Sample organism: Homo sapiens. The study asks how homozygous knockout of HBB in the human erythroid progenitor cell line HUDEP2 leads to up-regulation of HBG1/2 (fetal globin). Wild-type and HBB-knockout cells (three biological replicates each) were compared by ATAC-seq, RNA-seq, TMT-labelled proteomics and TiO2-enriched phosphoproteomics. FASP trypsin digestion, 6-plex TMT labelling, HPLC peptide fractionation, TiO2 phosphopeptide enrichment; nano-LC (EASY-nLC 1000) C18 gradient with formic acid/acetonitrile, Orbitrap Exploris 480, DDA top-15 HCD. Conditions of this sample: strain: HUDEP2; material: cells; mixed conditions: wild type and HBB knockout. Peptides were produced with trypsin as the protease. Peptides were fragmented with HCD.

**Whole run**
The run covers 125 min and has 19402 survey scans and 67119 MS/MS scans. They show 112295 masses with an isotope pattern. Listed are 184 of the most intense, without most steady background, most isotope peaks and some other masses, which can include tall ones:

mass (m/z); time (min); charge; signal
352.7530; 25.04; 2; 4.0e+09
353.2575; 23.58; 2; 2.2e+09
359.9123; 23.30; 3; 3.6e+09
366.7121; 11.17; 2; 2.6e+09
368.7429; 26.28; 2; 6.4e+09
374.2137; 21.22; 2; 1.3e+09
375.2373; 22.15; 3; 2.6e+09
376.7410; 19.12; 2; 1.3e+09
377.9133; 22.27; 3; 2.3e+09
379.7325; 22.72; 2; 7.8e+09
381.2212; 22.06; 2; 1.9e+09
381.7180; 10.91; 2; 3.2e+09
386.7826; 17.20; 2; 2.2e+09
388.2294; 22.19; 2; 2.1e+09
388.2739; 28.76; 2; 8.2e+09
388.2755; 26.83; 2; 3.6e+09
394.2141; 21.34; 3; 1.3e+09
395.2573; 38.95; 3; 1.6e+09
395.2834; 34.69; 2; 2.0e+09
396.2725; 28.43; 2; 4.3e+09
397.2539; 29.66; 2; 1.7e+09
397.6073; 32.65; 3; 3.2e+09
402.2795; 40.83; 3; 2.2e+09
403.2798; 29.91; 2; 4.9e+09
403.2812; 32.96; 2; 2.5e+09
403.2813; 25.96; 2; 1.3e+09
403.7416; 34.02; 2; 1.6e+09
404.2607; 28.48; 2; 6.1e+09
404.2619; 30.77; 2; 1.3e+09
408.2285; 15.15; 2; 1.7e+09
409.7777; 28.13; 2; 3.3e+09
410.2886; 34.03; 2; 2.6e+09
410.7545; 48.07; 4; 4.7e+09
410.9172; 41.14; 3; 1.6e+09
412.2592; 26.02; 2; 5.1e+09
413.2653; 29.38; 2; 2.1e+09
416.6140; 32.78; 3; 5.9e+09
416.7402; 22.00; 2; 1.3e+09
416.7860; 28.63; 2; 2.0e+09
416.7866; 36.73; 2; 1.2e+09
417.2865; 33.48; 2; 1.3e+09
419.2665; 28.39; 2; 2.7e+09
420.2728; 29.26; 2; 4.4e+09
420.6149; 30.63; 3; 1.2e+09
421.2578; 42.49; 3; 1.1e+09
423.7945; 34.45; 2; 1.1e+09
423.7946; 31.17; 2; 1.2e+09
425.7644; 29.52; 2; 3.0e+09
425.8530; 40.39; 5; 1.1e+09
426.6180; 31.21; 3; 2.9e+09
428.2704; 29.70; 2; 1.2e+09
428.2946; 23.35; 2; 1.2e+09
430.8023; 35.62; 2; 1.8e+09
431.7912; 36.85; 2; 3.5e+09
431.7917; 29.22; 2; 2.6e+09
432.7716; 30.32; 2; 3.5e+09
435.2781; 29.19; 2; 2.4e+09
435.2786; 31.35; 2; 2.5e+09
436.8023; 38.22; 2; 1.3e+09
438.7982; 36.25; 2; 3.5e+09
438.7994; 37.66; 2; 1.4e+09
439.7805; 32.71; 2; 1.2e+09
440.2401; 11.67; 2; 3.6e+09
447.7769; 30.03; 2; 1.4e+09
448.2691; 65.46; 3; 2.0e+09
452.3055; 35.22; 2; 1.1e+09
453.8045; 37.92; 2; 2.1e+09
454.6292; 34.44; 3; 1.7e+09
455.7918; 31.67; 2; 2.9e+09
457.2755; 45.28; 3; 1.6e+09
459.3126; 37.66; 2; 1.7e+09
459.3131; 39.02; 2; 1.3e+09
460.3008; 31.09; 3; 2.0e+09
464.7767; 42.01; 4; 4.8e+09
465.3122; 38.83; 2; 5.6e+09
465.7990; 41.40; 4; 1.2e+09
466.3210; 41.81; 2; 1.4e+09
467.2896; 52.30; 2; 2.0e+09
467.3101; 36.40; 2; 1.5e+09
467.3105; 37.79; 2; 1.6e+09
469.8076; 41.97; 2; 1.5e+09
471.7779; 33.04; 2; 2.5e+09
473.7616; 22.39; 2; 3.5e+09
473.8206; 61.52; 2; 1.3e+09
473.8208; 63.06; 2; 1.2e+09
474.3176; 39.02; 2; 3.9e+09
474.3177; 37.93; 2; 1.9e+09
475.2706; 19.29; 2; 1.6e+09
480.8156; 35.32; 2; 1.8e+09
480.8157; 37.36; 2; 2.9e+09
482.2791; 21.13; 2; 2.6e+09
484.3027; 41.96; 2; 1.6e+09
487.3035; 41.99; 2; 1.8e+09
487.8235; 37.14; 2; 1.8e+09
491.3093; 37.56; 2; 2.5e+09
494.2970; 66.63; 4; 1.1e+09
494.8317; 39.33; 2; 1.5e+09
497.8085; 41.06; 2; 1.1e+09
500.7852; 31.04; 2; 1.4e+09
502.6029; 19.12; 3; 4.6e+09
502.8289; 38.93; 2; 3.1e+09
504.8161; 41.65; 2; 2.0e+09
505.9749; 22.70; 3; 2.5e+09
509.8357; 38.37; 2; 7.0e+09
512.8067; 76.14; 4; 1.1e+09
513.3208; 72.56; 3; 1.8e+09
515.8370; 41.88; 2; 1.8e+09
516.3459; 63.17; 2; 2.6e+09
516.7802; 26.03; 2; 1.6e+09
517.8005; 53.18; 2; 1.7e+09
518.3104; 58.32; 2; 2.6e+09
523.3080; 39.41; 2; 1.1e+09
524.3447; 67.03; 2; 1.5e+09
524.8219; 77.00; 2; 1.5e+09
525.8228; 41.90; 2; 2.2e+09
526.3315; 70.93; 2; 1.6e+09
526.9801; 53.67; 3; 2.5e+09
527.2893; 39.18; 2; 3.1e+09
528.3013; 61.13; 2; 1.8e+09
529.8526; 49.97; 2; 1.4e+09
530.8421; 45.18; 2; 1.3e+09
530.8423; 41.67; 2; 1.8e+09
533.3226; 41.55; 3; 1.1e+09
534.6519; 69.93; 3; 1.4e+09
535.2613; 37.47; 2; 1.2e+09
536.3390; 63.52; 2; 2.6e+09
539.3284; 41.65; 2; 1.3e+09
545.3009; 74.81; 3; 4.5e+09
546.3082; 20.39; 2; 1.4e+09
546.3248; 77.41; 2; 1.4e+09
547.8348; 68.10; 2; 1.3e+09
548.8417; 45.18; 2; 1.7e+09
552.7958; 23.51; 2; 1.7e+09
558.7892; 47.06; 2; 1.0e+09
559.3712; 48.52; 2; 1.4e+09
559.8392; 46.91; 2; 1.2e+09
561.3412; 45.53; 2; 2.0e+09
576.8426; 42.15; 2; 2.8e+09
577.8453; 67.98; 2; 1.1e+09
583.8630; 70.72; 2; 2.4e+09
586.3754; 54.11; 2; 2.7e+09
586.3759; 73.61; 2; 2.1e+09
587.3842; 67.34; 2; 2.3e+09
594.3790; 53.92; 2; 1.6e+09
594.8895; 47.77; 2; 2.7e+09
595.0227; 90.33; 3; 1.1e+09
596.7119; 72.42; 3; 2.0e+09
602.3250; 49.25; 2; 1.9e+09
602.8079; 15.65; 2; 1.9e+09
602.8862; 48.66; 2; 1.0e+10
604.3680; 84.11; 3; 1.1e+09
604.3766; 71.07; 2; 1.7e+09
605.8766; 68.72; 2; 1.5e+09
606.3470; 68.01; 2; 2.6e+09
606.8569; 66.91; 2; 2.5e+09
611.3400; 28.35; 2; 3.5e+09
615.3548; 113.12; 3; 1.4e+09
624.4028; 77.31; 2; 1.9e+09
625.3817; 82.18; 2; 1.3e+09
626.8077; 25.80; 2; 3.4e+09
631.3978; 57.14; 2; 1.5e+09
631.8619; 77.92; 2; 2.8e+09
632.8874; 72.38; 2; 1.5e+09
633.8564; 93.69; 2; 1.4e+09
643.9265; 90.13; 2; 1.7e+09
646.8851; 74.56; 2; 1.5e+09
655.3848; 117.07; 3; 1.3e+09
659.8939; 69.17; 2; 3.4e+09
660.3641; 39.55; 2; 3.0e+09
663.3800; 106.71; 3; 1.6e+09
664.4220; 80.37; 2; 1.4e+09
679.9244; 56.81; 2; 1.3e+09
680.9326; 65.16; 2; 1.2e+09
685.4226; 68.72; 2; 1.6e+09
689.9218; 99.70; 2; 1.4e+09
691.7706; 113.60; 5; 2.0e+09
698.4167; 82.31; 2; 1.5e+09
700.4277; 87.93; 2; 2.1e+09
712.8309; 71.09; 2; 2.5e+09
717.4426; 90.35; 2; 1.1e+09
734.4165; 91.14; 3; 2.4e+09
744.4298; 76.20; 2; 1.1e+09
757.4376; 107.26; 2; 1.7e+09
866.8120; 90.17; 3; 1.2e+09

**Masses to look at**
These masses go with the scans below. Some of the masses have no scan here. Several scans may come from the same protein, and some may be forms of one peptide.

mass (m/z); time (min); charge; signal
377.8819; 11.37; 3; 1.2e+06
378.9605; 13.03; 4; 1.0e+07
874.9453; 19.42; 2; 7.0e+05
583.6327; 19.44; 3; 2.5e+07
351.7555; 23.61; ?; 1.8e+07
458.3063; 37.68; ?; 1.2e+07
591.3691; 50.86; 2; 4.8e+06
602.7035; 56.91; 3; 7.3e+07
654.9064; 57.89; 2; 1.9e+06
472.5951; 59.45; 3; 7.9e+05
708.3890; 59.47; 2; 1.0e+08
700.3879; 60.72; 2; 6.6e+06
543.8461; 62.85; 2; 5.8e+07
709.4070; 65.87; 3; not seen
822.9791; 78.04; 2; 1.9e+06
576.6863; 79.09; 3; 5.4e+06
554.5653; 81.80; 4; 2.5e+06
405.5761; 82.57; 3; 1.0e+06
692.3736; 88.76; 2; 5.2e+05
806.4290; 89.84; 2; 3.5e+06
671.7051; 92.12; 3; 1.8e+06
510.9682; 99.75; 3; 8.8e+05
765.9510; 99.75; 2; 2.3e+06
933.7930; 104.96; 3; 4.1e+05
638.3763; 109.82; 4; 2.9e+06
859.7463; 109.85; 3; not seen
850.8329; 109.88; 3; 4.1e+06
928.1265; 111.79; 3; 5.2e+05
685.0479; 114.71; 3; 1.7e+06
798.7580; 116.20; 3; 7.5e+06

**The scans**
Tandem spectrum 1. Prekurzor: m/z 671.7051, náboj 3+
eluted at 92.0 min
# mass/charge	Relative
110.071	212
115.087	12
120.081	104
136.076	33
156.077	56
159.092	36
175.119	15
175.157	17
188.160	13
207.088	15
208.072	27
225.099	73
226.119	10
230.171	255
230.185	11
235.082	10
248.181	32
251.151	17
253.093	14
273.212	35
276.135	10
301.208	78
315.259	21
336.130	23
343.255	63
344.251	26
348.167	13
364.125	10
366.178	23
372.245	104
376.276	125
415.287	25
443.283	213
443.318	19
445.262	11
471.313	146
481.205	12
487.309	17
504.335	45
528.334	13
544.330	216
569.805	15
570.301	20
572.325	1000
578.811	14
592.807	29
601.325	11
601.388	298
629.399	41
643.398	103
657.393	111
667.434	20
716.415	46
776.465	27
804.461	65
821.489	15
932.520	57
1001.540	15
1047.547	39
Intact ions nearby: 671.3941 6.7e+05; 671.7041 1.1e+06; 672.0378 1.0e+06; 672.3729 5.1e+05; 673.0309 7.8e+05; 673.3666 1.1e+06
Interpreted peaks: -
Peptide call: unassigned

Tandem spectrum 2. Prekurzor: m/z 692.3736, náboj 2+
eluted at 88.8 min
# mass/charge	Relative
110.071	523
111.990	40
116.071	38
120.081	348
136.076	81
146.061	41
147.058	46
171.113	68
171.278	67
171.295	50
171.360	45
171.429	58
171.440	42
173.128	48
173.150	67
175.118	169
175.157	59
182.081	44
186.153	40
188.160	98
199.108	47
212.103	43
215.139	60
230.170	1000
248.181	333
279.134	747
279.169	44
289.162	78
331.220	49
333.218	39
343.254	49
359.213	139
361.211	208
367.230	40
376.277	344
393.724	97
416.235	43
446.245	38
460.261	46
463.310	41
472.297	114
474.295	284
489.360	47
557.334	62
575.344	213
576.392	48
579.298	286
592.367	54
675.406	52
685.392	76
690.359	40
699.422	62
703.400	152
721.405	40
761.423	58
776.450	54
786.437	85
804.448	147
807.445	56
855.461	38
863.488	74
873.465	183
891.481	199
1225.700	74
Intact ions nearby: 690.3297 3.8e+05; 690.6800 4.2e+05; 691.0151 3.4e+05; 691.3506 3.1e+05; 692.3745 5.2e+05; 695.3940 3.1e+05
Interpreted peaks: -
Peptide call: unassigned

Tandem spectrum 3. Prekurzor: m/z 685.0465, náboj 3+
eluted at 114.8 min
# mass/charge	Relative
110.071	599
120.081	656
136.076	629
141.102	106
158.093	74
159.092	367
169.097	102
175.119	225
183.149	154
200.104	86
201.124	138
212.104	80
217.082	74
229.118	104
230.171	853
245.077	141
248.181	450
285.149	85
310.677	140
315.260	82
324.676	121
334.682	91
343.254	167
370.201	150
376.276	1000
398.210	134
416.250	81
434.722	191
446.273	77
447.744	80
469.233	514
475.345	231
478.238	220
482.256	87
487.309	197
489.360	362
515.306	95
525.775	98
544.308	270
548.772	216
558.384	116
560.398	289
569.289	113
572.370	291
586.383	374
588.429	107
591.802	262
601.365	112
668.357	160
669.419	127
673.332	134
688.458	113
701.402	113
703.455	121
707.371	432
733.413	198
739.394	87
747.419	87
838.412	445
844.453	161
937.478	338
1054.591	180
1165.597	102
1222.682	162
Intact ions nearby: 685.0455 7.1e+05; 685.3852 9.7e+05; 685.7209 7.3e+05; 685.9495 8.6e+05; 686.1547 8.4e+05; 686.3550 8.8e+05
Interpreted peaks:
376.276 → y1
230.171 → intact tag
136.076 → imm Y
838.412 → b4
707.371 → b3
159.092 → imm W
489.360 → y2
937.478 → b5
560.398 → y3
544.308 → b2
688.458 → y4
1165.597 → b7
416.250 → b1
Peptide call: [TMT6plex]-WQYMVLDEAQALK[TMT6plex]
Reliability: 99%
Probable co-eluting peptide: [TMT6plex]-LSGVM[Oxidation]VPAPIQDLEALR, charge 3, m/z 685.39; its peaks: y1 175.119, b3 487.309, y5 601.365, b5 733.413, y7 844.453, y9 1054.591, y11 1222.682

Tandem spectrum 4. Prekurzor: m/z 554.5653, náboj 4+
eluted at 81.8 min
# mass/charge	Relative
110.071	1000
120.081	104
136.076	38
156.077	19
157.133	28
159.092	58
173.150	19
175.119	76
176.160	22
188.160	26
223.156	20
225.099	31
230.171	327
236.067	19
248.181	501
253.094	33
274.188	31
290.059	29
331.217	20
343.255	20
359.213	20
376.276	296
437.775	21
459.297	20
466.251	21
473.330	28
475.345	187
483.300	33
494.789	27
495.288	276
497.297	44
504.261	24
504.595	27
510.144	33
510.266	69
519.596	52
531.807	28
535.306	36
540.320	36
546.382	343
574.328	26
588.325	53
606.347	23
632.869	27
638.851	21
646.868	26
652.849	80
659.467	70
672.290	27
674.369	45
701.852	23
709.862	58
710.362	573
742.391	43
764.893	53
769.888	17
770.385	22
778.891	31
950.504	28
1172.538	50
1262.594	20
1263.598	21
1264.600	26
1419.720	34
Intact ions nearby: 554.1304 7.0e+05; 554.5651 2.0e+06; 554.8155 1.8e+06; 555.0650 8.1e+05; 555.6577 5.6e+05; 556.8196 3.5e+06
Interpreted peaks: -
Peptide call: not identified

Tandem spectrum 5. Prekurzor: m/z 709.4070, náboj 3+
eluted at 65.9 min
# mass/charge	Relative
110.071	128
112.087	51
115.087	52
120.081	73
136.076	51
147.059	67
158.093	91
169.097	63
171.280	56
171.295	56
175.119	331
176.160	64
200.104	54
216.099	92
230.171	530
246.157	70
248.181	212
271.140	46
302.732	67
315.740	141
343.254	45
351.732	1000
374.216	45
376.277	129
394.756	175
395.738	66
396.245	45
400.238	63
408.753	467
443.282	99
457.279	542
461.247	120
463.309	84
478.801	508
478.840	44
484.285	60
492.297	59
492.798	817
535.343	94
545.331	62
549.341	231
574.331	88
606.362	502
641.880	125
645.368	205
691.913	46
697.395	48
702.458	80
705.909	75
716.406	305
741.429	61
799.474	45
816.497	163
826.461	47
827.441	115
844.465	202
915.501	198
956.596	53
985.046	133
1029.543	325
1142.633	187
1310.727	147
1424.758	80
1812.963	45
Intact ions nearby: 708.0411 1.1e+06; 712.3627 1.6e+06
Interpreted peaks:
351.732 → b2^2
492.798 → b5^2
457.279 → b4^2
230.171 → intact tag
606.362 → b7^2
408.753 → b3^2
175.119 → y1
1029.543 → y10
716.406 → y7
549.341 → b6^2
645.368 → y6
844.465 → y8
915.501 → y9
1142.633 → y11
816.497 → b3
1310.727 → y13
641.880 → b8^2
461.247 → y4
827.441 → y8-17
216.099 → internal-SQ
158.093 → y1-17
574.331 → y5
1424.758 → y14
702.458 → b2
705.909 → b9^2
246.157 → y2
169.097 → internal-PA
400.238 → b3-17^2
741.429 → b10^2
484.285 → b5-17^2
200.104 → internal-AQ
112.087 → imm R-17
697.395 → b9-17^2
826.461 → y8-18
271.140 → internal-AQA
799.474 → b3-17
374.216 → y3
Peptide call: [TMT6plex]-K[TMT6plex]DNPALNAQAALSQAR
Reliability: 99%

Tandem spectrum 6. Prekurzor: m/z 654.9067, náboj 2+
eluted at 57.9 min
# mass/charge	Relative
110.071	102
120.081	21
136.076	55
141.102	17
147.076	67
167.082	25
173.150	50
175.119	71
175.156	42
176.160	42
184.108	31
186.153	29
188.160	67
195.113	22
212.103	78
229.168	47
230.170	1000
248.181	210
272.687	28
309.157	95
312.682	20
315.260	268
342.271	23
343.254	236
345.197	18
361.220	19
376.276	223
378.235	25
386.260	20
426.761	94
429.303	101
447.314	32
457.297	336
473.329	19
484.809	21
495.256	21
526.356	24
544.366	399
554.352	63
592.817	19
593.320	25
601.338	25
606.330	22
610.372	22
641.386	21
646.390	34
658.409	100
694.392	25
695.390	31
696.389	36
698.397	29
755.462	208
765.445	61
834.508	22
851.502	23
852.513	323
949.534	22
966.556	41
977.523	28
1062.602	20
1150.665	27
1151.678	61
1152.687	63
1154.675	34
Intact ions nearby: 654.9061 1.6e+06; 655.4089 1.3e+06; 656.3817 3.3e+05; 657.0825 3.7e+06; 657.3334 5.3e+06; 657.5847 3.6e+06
Interpreted peaks:
230.170 → intact tag
544.366 → y3
457.297 → b2
852.513 → y6
315.260 → a1
343.254 → b1
376.276 → y1
755.462 → y5
429.303 → a2
658.409 → y4
309.157 → internal-NPP
426.761 → y6^2
212.103 → internal-NP
554.352 → b3
765.445 → b5
966.556 → y7
646.390 → p-17^2
447.314 → y2
184.108 → internal-NP-28
378.235 → y5^2
526.356 → a3
949.534 → y7-17
195.113 → internal-PP
641.386 → y4-17
Peptide call: [TMT6plex]-INPPNPAK[TMT6plex]
Reliability: 99%

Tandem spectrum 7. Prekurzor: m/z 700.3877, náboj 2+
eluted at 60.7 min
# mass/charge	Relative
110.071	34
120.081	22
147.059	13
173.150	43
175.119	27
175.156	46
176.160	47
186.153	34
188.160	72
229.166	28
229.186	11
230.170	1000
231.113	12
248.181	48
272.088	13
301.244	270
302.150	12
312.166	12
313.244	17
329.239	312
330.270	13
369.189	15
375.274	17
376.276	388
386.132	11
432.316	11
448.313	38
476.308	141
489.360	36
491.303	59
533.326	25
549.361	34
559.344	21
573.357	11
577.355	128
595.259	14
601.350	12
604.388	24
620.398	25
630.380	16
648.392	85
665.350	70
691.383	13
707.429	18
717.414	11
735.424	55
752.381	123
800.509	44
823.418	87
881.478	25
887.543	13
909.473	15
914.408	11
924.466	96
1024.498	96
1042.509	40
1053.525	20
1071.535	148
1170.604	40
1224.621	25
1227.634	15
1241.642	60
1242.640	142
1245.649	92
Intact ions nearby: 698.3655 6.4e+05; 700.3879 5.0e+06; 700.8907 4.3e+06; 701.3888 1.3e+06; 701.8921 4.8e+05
Interpreted peaks:
230.170 → intact tag
376.276 → y1
329.239 → b1
301.244 → a1
1071.535 → y7
476.308 → b2
577.355 → b3
752.381 → y4
1024.498 → b7
924.466 → y6
823.418 → y5
648.392 → b4
665.350 → y3
491.303 → y2
735.424 → b5
448.313 → a2
549.361 → a3
881.478 → a6
620.398 → a4
120.081 → imm F
559.344 → b3-18
1053.525 → y7-18
707.429 → a5
630.380 → b4-18
909.473 → b6
691.383 → p-18^2
717.414 → b5-18
Peptide call: [+229.1629]-VFTASC[+71.0371]DK[+229.1629]
Reliability: 90%

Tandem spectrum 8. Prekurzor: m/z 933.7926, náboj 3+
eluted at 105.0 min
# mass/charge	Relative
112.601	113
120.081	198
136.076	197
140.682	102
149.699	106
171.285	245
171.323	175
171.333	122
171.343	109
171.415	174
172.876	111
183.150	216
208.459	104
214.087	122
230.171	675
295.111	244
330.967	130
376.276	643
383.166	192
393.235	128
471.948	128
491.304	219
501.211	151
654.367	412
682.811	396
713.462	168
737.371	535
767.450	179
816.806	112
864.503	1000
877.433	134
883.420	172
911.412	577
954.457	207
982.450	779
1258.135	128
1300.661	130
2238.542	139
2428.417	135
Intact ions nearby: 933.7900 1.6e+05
Interpreted peaks:
864.503 → y5
982.450 → b6
230.171 → intact tag
376.276 → y1
911.412 → b5
737.371 → b4
654.367 → y3
295.111 → internal-FM[+15.9949]
491.304 → y2
954.457 → a6
120.081 → imm F
136.076 → imm Y
383.166 → internal-PNNG
767.450 → y4
883.420 → a5
393.235 → b1
Peptide call: [+229.1629]-YQTDC[+71.0371]APNNGYFM[+15.9949]IPLYDK[+229.1629] as its M+1 isotope
Reliability: 90%

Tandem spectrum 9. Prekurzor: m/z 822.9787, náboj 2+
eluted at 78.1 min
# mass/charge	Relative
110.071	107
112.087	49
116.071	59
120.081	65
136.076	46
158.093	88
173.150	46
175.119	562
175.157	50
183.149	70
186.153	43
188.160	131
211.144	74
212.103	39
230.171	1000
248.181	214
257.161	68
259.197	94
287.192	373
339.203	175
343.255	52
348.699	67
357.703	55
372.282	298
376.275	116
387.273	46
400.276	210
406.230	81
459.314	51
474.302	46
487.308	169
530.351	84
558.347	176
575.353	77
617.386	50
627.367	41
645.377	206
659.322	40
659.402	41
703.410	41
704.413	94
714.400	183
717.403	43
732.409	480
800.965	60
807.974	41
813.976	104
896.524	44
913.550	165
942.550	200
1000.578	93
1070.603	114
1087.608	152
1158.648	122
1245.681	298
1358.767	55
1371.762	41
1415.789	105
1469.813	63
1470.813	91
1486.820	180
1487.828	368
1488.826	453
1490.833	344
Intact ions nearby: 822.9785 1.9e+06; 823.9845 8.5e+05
Interpreted peaks:
230.171 → intact tag
175.119 → y1
732.409 → b6
287.192 → b1
372.282 → a2
1245.681 → y12
400.276 → b2
645.377 → b5
942.550 → b8
714.400 → b6-18
558.347 → b4
339.203 → internal-PLQ
487.308 → b3
913.550 → y8
1087.608 → y10
1158.648 → y11
1070.603 → b9
813.976 → p-18^2
259.197 → a1
704.413 → a6
1000.578 → y9
158.093 → y1-17
530.351 → a4
575.353 → y5
211.144 → internal-PL
183.149 → internal-PL-28
257.161 → y2-17
1358.767 → y13
459.314 → a3
617.386 → a5
112.087 → imm R-17
387.273 → y3
474.302 → y4
896.524 → y8-17
1371.762 → b12
627.367 → b5-18
703.410 → y6
Peptide call: [TMT6plex]-GISASSPLQTSLVR
Reliability: 99%

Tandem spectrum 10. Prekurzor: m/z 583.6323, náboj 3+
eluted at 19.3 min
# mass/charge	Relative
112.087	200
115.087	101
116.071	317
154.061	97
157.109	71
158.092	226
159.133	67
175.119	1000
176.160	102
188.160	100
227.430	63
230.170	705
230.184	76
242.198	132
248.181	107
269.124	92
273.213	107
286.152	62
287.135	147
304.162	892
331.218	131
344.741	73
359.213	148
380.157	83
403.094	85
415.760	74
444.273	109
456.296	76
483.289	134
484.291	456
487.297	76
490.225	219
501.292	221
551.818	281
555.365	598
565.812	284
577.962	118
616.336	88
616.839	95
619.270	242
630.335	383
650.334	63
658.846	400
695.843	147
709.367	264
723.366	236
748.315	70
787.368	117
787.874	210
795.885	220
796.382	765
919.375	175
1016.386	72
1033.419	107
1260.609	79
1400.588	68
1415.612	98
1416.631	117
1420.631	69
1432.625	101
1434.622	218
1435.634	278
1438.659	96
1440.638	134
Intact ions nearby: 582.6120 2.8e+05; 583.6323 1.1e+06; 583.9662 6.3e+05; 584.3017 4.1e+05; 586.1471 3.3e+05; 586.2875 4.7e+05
Interpreted peaks:
175.119 → y1
304.162 → y2
230.170 → intact tag
658.846 → b8^2
630.335 → b7^2
565.812 → b6^2
619.270 → y5
723.366 → b9^2
158.092 → y1-17
501.292 → b5^2
490.225 → y4
112.087 → imm R-17
919.375 → y8
359.213 → b1
287.135 → y2-17
695.843 → y10^2
331.218 → a1
577.962 → p-17^3
444.273 → b4^2
1033.419 → y9
415.760 → b3^2
1016.386 → y9-17
157.109 → y1-18
748.315 → y6
650.334 → b8-17^2
286.152 → y2-18
Peptide call: [TMT6plex]-EK[TMT6plex]NGNEEGEER
Reliability: 99%

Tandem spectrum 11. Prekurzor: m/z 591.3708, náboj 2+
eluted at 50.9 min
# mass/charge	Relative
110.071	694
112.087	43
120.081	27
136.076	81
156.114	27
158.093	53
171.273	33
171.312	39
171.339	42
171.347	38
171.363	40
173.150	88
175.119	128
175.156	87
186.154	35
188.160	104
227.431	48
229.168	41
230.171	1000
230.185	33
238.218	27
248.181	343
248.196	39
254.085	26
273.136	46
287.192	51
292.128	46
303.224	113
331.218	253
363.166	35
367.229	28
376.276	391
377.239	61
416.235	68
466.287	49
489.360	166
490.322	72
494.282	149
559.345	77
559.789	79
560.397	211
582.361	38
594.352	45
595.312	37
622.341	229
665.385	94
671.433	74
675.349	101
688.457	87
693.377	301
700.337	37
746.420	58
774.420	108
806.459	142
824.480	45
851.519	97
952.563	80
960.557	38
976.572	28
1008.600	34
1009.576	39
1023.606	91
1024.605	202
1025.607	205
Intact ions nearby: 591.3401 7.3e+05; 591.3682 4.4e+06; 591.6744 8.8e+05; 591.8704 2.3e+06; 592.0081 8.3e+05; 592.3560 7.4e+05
Interpreted peaks: -
Peptide call: no confident match

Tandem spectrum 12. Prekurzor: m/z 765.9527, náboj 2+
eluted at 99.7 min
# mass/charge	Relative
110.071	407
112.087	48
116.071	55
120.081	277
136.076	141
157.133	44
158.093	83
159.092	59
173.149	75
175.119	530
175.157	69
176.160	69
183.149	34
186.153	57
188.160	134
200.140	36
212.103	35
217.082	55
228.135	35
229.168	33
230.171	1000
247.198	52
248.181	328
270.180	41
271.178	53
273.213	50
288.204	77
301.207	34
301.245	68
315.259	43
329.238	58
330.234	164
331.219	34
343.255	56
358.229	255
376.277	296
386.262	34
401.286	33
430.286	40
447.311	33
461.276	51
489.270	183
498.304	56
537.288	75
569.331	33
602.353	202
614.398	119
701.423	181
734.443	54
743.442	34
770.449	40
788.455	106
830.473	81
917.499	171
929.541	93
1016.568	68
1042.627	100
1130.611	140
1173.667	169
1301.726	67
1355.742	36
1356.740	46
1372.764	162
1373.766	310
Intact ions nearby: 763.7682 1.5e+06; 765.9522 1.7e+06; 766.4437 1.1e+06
Interpreted peaks:
230.171 → intact tag
175.119 → y1
358.229 → b1
602.353 → b3
489.270 → b2
701.423 → b4
917.499 → b6
1173.667 → y10
330.234 → a1
1130.611 → b8
614.398 → y5
788.455 → b5
1042.627 → y9
929.541 → y8
158.093 → y1-17
830.473 → y7
288.204 → y2
1016.568 → b7
498.304 → y4-17
271.178 → y2-17
461.276 → a2
112.087 → imm R-17
770.449 → b5-18
743.442 → y6
401.286 → y3
Peptide call: [TMT6plex]-QMLVSEVNLLR
Reliability: 90%

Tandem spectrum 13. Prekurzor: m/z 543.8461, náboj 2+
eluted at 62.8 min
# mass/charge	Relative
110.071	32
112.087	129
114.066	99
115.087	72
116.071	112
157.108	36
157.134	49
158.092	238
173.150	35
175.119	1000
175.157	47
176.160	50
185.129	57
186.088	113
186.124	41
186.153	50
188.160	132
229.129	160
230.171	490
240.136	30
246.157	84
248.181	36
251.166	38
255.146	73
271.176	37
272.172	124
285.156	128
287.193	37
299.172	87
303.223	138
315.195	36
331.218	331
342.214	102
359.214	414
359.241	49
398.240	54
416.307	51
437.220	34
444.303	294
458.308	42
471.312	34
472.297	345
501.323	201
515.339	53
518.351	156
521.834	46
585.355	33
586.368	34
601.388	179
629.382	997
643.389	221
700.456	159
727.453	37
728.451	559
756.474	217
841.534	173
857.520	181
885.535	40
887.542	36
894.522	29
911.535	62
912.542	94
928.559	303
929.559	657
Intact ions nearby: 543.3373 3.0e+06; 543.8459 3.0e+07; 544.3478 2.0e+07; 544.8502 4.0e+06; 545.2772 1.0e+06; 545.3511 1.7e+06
Interpreted peaks:
175.119 → y1
629.382 → b4
728.451 → b5
230.171 → intact tag
331.218 → b1
444.303 → b2
158.092 → y1-17
643.389 → y6
756.474 → y7
501.323 → b3
601.388 → a4
841.534 → b6
229.129 → y2-17
700.456 → a5
303.223 → a1
112.087 → imm R-17
285.156 → internal-GQV
186.088 → internal-GQ
342.214 → y3-17
299.172 → internal-IGQ
246.157 → y2
185.129 → internal-LA
398.240 → internal-IGQV
416.307 → a2
157.134 → internal-LA-28
359.241 → y3
458.308 → y4
157.108 → y1-18
586.368 → y5
Peptide call: [TMT6plex]-TIGQVLAR
Reliability: 99%

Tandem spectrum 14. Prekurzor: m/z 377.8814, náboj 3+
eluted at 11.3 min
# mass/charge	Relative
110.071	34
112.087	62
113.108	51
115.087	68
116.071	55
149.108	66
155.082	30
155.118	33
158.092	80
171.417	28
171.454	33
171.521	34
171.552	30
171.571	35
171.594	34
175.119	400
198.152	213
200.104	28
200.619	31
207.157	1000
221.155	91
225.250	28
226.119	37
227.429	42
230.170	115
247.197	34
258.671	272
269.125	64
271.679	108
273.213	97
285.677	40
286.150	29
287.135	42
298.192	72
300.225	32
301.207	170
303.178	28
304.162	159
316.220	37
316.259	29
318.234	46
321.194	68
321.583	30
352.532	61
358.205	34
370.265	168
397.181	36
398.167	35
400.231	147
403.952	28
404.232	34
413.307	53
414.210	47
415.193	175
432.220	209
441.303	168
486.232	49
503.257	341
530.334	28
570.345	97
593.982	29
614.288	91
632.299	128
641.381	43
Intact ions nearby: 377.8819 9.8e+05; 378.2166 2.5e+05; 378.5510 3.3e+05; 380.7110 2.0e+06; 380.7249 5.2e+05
Interpreted peaks:
175.119 → y1
400.231 → y3
230.170 → intact tag
570.345 → y5
158.092 → y1-17
321.194 → y6^2
112.087 → imm R-17
641.381 → y6
285.677 → y5^2
404.232 → b2
200.619 → y3^2
286.150 → y2-17
303.178 → y2
Peptide call: [TMT6plex]-SSSAVAPQR
Reliability: 65%

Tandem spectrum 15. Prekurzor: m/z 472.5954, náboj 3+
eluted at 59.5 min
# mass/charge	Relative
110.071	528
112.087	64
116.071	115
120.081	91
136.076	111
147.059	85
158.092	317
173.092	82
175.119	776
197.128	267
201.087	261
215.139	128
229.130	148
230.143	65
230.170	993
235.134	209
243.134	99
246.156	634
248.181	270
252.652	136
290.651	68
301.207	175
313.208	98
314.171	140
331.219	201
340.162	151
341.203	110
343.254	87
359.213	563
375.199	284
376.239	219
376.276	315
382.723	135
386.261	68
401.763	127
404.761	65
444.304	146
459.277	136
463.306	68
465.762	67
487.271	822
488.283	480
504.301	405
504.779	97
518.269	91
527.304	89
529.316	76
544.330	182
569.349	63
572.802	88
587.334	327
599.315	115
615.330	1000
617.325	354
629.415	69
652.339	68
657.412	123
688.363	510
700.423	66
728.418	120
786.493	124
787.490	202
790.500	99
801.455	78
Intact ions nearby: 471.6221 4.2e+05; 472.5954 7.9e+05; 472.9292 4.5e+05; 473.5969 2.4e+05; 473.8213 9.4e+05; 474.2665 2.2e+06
Interpreted peaks:
615.330 → b3
230.170 → intact tag
487.271 → b2
175.119 → y1
246.156 → y2
359.213 → b1
688.363 → y6
488.283 → y4
617.325 → y5
587.334 → a3
158.092 → y1-17
375.199 → y3
201.087 → internal-AE
331.219 → a1
229.130 → y2-17
314.171 → internal-LAE
459.277 → a2
215.139 → internal-EI-28
728.418 → b4
599.315 → y5-18
243.134 → internal-EI
173.092 → internal-AE-28
801.455 → y7
700.423 → a4
112.087 → imm R-17
Peptide call: [TMT6plex]-EQQLAEIEAR
Reliability: 99%

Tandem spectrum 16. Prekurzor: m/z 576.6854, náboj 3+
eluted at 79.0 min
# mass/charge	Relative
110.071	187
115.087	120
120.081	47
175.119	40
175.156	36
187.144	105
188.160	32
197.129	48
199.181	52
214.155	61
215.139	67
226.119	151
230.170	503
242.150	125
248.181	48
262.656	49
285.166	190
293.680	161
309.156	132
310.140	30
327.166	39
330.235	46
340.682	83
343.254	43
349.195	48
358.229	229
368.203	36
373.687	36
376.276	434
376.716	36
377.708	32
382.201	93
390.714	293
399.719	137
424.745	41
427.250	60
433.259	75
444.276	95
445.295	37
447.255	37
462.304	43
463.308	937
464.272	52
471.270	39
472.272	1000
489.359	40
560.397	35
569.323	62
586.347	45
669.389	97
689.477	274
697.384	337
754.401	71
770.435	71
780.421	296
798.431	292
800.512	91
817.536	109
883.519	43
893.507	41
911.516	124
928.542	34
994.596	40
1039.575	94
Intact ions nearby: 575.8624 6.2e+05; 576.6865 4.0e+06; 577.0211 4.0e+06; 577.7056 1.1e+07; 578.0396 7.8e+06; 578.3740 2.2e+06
Interpreted peaks:
472.272 → b2
463.308 → y2
230.170 → intact tag
376.276 → y1
697.384 → b4
780.421 → b5-18
798.431 → b5
689.477 → y4
358.229 → b1
226.119 → internal-PQ
309.156 → internal-PQT-18
242.150 → internal-LQ
911.516 → b6
817.536 → y5
187.144 → internal-TL-28
669.389 → a4
444.276 → a2
1039.575 → b7
800.512 → y5-17
770.435 → a5
215.139 → internal-TL
569.323 → b3
214.155 → internal-LQ-28
197.129 → internal-TL-18
330.235 → a1
883.519 → a6
893.507 → b6-18
327.166 → internal-PQT
445.295 → y2-18
Peptide call: [TMT6plex]-QNPQTLQLISK[TMT6plex]
Reliability: 99%

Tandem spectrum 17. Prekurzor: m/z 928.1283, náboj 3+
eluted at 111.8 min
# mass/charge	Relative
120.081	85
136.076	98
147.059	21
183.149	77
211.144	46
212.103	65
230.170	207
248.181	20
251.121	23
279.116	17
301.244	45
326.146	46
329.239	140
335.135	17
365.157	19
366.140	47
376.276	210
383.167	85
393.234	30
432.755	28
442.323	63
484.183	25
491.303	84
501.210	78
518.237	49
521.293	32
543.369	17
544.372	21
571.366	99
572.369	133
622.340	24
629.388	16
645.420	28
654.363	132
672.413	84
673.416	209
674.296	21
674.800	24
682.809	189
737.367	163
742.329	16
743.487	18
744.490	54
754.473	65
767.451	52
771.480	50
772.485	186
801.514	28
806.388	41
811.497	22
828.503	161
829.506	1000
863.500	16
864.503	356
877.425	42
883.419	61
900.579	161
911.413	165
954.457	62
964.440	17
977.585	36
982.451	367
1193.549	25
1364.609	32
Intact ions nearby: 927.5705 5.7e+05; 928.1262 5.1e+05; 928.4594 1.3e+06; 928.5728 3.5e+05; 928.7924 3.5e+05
Interpreted peaks:
982.451 → b6
864.503 → y5
376.276 → y1
230.170 → intact tag
911.413 → b5
737.367 → b4
654.363 → y3
136.076 → imm Y
120.081 → imm F
383.167 → internal-PNNG
491.303 → y2
954.457 → a6
883.419 → a5
767.451 → y4
326.146 → internal-PNN
977.585 → y6
1364.609 → b10
521.293 → b2
393.234 → b1
432.755 → y5^2
1193.549 → b8
622.340 → b3
335.135 → internal-NGY
964.440 → b6-18
Peptide call: [+229.1629]-YQTDC[+71.0371]APNNGYFMIPLYDK[+229.1629]
Reliability: 90%

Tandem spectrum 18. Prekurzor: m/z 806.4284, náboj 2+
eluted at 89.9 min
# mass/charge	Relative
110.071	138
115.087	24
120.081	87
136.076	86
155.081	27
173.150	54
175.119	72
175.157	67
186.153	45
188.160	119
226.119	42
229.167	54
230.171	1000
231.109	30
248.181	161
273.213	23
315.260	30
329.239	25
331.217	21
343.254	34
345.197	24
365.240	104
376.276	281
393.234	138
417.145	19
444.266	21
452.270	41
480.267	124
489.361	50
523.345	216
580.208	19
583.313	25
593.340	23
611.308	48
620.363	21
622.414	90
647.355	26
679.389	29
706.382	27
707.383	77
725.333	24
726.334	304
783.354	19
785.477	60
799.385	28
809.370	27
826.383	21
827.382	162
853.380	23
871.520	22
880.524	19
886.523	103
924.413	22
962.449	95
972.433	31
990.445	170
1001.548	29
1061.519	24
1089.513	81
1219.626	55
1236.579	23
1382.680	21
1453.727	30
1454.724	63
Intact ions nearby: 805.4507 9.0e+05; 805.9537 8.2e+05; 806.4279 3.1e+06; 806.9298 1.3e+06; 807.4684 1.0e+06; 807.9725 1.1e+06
Interpreted peaks:
230.171 → intact tag
726.334 → b4
376.276 → y1
523.345 → y2
990.445 → b6
827.382 → b5
393.234 → b1
480.267 → b2
365.240 → a1
886.523 → y5
962.449 → a6
622.414 → y3
120.081 → imm F
136.076 → imm Y
1089.513 → b7
785.477 → y4
1219.626 → y8
611.308 → b3
452.270 → a2
972.433 → b6-18
1001.548 → y6
799.385 → a5
809.370 → b5-18
583.313 → a3
1061.519 → a7
1236.579 → b8
Peptide call: [TMT6plex]-YSMDTYVFK[TMT6plex]
Reliability: 99%

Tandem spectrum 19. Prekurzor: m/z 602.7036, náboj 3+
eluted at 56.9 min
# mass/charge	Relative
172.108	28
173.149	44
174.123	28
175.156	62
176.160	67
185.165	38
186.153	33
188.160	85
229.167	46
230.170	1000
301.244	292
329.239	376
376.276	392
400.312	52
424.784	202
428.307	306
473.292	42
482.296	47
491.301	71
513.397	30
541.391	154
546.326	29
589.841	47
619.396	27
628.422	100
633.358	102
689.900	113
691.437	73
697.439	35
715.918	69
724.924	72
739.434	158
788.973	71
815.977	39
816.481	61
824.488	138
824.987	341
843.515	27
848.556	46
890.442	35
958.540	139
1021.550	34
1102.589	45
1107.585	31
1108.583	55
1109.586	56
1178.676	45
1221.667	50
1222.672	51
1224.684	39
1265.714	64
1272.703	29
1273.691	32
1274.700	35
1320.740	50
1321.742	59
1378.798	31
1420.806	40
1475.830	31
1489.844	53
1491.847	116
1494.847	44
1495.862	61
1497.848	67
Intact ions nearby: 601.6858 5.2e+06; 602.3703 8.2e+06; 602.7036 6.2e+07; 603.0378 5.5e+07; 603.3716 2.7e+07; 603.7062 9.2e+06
Interpreted peaks:
230.170 → intact tag
376.276 → y1
329.239 → b1
428.307 → b2
301.244 → a1
424.784 → y3^2
739.434 → y9^2
541.391 → b3
958.540 → b7
689.900 → y8^2
633.358 → y7^2
628.422 → b4
491.301 → y2
715.918 → b9^2
1265.714 → y7
400.312 → a2
482.296 → y4^2
589.841 → y6^2
848.556 → y3
1178.676 → y6
473.292 → y2-18
697.439 → b5-18
1378.798 → y8
513.397 → a3
546.326 → y5^2
843.515 → b6
Peptide call: [TMT6plex]-VVLSSQDK[TMT6plex]DK[TMT6plex]
Reliability: 99%

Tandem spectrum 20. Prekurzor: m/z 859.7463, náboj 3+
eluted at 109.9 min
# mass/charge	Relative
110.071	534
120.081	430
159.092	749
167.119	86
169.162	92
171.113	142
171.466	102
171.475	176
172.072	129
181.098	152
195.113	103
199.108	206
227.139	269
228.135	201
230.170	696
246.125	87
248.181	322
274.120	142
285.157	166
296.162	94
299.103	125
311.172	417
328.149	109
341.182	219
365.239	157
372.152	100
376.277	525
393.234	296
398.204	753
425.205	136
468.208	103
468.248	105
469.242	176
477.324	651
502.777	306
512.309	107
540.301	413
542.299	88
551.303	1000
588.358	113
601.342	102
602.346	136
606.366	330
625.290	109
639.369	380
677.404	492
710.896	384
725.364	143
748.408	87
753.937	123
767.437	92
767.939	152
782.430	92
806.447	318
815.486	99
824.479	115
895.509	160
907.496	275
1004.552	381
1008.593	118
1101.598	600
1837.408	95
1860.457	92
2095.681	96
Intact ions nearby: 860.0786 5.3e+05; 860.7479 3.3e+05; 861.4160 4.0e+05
Interpreted peaks:
551.303 → y8^2
398.204 → b4
159.092 → imm W
230.170 → intact tag
477.324 → y2
1101.598 → y8
376.277 → y1
677.404 → y4
120.081 → imm F
1004.552 → y7
606.366 → y3
806.447 → y5
502.777 → y7^2
907.496 → y6
227.139 → b2
341.182 → b3
199.108 → internal-PT
228.135 → internal-LN
469.242 → b5
285.157 → internal-LNG
181.098 → internal-PT-18
274.120 → internal-SW
171.113 → internal-PT-28
425.205 → internal-EPPT
172.072 → internal-NG
588.358 → y3-18
328.149 → internal-PTE
195.113 → internal-PP
372.152 → internal-NGAE
296.162 → internal-PPT
542.299 → y8-18^2
246.125 → internal-SW-28
167.119 → internal-PP-28
Peptide call: [Acetyl]-ALNGAEVDDFSWEPPTEAETK[TMT6plex]
Reliability: 99%

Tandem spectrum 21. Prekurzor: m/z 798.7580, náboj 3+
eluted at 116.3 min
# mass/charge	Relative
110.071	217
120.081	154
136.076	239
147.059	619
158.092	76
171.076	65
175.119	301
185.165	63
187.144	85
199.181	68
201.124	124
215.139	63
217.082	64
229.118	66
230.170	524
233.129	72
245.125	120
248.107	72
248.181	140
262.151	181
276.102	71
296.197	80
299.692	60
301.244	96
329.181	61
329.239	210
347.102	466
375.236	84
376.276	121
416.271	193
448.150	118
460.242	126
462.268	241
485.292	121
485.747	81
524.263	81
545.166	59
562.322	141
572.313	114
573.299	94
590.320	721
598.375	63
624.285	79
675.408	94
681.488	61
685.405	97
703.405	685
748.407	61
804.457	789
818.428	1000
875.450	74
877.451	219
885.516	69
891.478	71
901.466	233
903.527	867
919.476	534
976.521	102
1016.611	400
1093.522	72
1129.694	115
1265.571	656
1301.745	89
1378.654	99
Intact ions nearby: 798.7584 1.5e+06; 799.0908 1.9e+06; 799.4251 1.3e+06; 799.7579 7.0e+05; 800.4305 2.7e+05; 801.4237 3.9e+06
Interpreted peaks:
818.428 → b5
903.527 → y8
804.457 → y7
590.320 → b3
703.405 → b4
1265.571 → b9
919.476 → b6
230.170 → intact tag
347.102 → internal-C[+71.0371]GD
1016.611 → y9
175.119 → y1
462.268 → y4
901.466 → b6-18
329.239 → b1
416.271 → b2
262.151 → y2
562.322 → a3
201.124 → internal-VT
245.125 → y2-17
448.150 → internal-DTC[+71.0371]G
1129.694 → y10
572.313 → b3-18
1378.654 → b10
685.405 → y6-18
301.244 → a1
675.408 → a4
573.299 → y5-17
1301.745 → y12
187.144 → internal-TL-28
375.236 → y3
158.092 → y1-17
1093.522 → b7
248.107 → internal-TC[+71.0371]-28
891.478 → a6
276.102 → internal-TC[+71.0371]
885.516 → y8-18
229.118 → internal-LD
217.082 → internal-DT
215.139 → internal-TL
329.181 → internal-LQS
Peptide call: [+229.1629]-VSC[+71.0371]LDTC[+71.0371]GDLLVTLQSLSR
Reliability: 90%

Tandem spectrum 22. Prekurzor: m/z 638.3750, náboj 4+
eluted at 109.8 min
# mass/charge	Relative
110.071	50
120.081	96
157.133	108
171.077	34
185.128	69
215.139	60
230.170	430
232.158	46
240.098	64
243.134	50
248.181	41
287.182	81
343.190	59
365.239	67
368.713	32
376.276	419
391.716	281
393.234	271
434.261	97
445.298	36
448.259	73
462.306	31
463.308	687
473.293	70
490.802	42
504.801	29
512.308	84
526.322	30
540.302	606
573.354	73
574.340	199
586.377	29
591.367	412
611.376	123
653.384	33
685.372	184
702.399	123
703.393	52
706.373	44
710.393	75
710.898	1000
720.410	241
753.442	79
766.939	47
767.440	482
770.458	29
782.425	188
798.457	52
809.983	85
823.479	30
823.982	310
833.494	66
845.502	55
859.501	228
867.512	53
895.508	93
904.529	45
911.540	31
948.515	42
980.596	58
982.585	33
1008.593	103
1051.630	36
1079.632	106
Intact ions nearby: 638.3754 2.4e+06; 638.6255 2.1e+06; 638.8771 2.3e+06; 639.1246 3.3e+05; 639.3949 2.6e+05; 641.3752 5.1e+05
Interpreted peaks:
710.898 → b8^2
463.308 → y2
540.302 → b2
767.440 → b9^2
230.170 → intact tag
376.276 → y1
591.367 → y3
823.982 → b10^2
393.234 → b1
720.410 → y4
859.501 → b11^2
574.340 → y3-17
782.425 → internal-PPDK[TMT6plex]D
685.372 → internal-PDK[TMT6plex]D
702.399 → y4-18
611.376 → a3
157.133 → internal-LA-28
1079.632 → y15^2
120.081 → imm F
895.508 → internal-PPDK[TMT6plex]DL
512.308 → a2
287.182 → y3-18^2
573.354 → y3-18
473.293 → internal-DK[TMT6plex]
185.128 → internal-LA
365.239 → a1
833.494 → y5
215.139 → internal-LE-28
798.457 → internal-PDK[TMT6plex]DL
243.134 → internal-LE
232.158 → y2^2
904.529 → y6
445.298 → y2-18
653.384 → b7^2
911.540 → internal-PDK[TMT6plex]DLL
586.377 → internal-K[TMT6plex]DL
Peptide call: [TMT6plex]-YFVPPDK[TMT6plex]DLLALEQSK[TMT6plex]
Reliability: 99%

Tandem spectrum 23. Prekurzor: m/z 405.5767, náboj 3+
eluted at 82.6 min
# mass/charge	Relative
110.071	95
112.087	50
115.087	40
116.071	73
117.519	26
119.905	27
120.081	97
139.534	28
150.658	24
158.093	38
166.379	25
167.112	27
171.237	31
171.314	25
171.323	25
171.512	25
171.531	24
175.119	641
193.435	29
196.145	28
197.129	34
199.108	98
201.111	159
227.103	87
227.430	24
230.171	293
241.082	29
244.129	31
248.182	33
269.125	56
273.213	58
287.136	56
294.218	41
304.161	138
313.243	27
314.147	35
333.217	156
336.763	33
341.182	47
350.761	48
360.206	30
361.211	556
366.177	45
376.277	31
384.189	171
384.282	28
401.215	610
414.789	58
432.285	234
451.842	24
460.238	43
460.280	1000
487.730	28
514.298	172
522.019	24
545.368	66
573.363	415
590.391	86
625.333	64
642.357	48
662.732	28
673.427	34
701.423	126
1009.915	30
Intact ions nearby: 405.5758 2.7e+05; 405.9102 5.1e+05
Interpreted peaks:
460.280 → b2
175.119 → y1
401.215 → y3
361.211 → b1
573.363 → b3
230.171 → intact tag
432.285 → a2
514.298 → y4
384.189 → y3-17
201.111 → y3^2
333.217 → a1
304.161 → y2
701.423 → b4
199.108 → internal-PE-28
227.103 → internal-PE
545.368 → a3
625.333 → y5-17
287.136 → y2-17
112.087 → imm R-17
642.357 → y5
158.093 → y1-17
673.427 → a4
Peptide call: [TMT6plex]-MVLQLPER
Reliability: 99%

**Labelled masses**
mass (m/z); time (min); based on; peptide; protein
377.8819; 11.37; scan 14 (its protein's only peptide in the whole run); [TMT6plex]-SSSAVAPQR (uncertain); HOXD11, if the peptide is right (rests on one peptide)
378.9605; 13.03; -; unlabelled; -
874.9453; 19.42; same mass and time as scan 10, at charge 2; [TMT6plex]-EK[TMT6plex]NGNEEGEER; NOMO1 (or a close relative)
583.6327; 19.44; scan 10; [TMT6plex]-EK[TMT6plex]NGNEEGEER; NOMO1 (or a close relative)
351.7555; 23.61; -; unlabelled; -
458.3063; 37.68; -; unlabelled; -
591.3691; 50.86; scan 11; unlabelled; -
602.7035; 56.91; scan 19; [TMT6plex]-VVLSSQDK[TMT6plex]DK[TMT6plex]; NOMO1 (or a close relative)
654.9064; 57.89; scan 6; [TMT6plex]-INPPNPAK[TMT6plex]; RAE1
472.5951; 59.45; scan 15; [TMT6plex]-EQQLAEIEAR; NOMO1 (or a close relative)
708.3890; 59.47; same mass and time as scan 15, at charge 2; [TMT6plex]-EQQLAEIEAR; NOMO1 (or a close relative)
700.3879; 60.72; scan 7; [+229.1629]-VFTASC[+71.0371]DK[+229.1629]; RAE1
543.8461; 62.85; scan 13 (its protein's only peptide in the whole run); [TMT6plex]-TIGQVLAR; TP53RK (rests on one peptide)
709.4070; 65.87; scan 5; [TMT6plex]-K[TMT6plex]DNPALNAQAALSQAR; ZNRD2
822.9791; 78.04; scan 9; [TMT6plex]-GISASSPLQTSLVR; INO80
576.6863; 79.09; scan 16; [TMT6plex]-QNPQTLQLISK[TMT6plex]; MED17
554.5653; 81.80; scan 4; unlabelled; -
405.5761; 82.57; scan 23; [TMT6plex]-MVLQLPER; RAE1
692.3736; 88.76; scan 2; unlabelled; -
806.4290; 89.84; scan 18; [TMT6plex]-YSMDTYVFK[TMT6plex]; UEVLD
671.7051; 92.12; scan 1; unlabelled; -
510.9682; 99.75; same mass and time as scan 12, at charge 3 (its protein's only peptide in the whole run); [TMT6plex]-QMLVSEVNLLR; NEK2 (rests on one peptide)
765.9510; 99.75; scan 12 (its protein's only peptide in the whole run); [TMT6plex]-QMLVSEVNLLR; NEK2 (rests on one peptide)
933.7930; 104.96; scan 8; [+229.1629]-YQTDC[+71.0371]APNNGYFM[+15.9949]IPLYDK[+229.1629] as its M+1 isotope; NOMO1 (or a close relative)
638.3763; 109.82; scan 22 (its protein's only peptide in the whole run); [TMT6plex]-YFVPPDK[TMT6plex]DLLALEQSK[TMT6plex]; PDPR (rests on one peptide)
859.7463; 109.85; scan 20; [Acetyl]-ALNGAEVDDFSWEPPTEAETK[TMT6plex]; ZNRD2
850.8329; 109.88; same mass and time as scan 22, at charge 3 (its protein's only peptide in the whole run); [TMT6plex]-YFVPPDK[TMT6plex]DLLALEQSK[TMT6plex]; PDPR (rests on one peptide)
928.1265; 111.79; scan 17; [+229.1629]-YQTDC[+71.0371]APNNGYFMIPLYDK[+229.1629]; NOMO1 (or a close relative)
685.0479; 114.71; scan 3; [TMT6plex]-WQYMVLDEAQALK[TMT6plex]; INO80
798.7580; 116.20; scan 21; [+229.1629]-VSC[+71.0371]LDTC[+71.0371]GDLLVTLQSLSR; NOMO1 (or a close relative)

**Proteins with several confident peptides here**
- Scans 3 and 9: 2 peptides of Chromatin-remodeling ATPase INO80 (INO80, Q9ULG1). These scans cover residues 646-658 and 1485-1498 of its 1556 residues.
- Scans 5 and 20: 2 peptides of Protein ZNRD2 (ZNRD2, O60232). These scans cover residues 2-22 and 82-97 of its 199 residues.
- Scans 6, 7 and 23: 3 peptides of mRNA export factor RAE1 (RAE1, P78406). These scans cover residues 101-108, 165-172 and 245-252 of its 368 residues.
- Scans 8, 10, 15, 17, 19 and 21: 5 peptides of BOS complex subunit NOMO1 (NOMO1, Q15155). These scans cover residues 67-85, 431-440, 509-527, 708-717 and 722-732 of its 1222 residues. Each could also come from a close relative.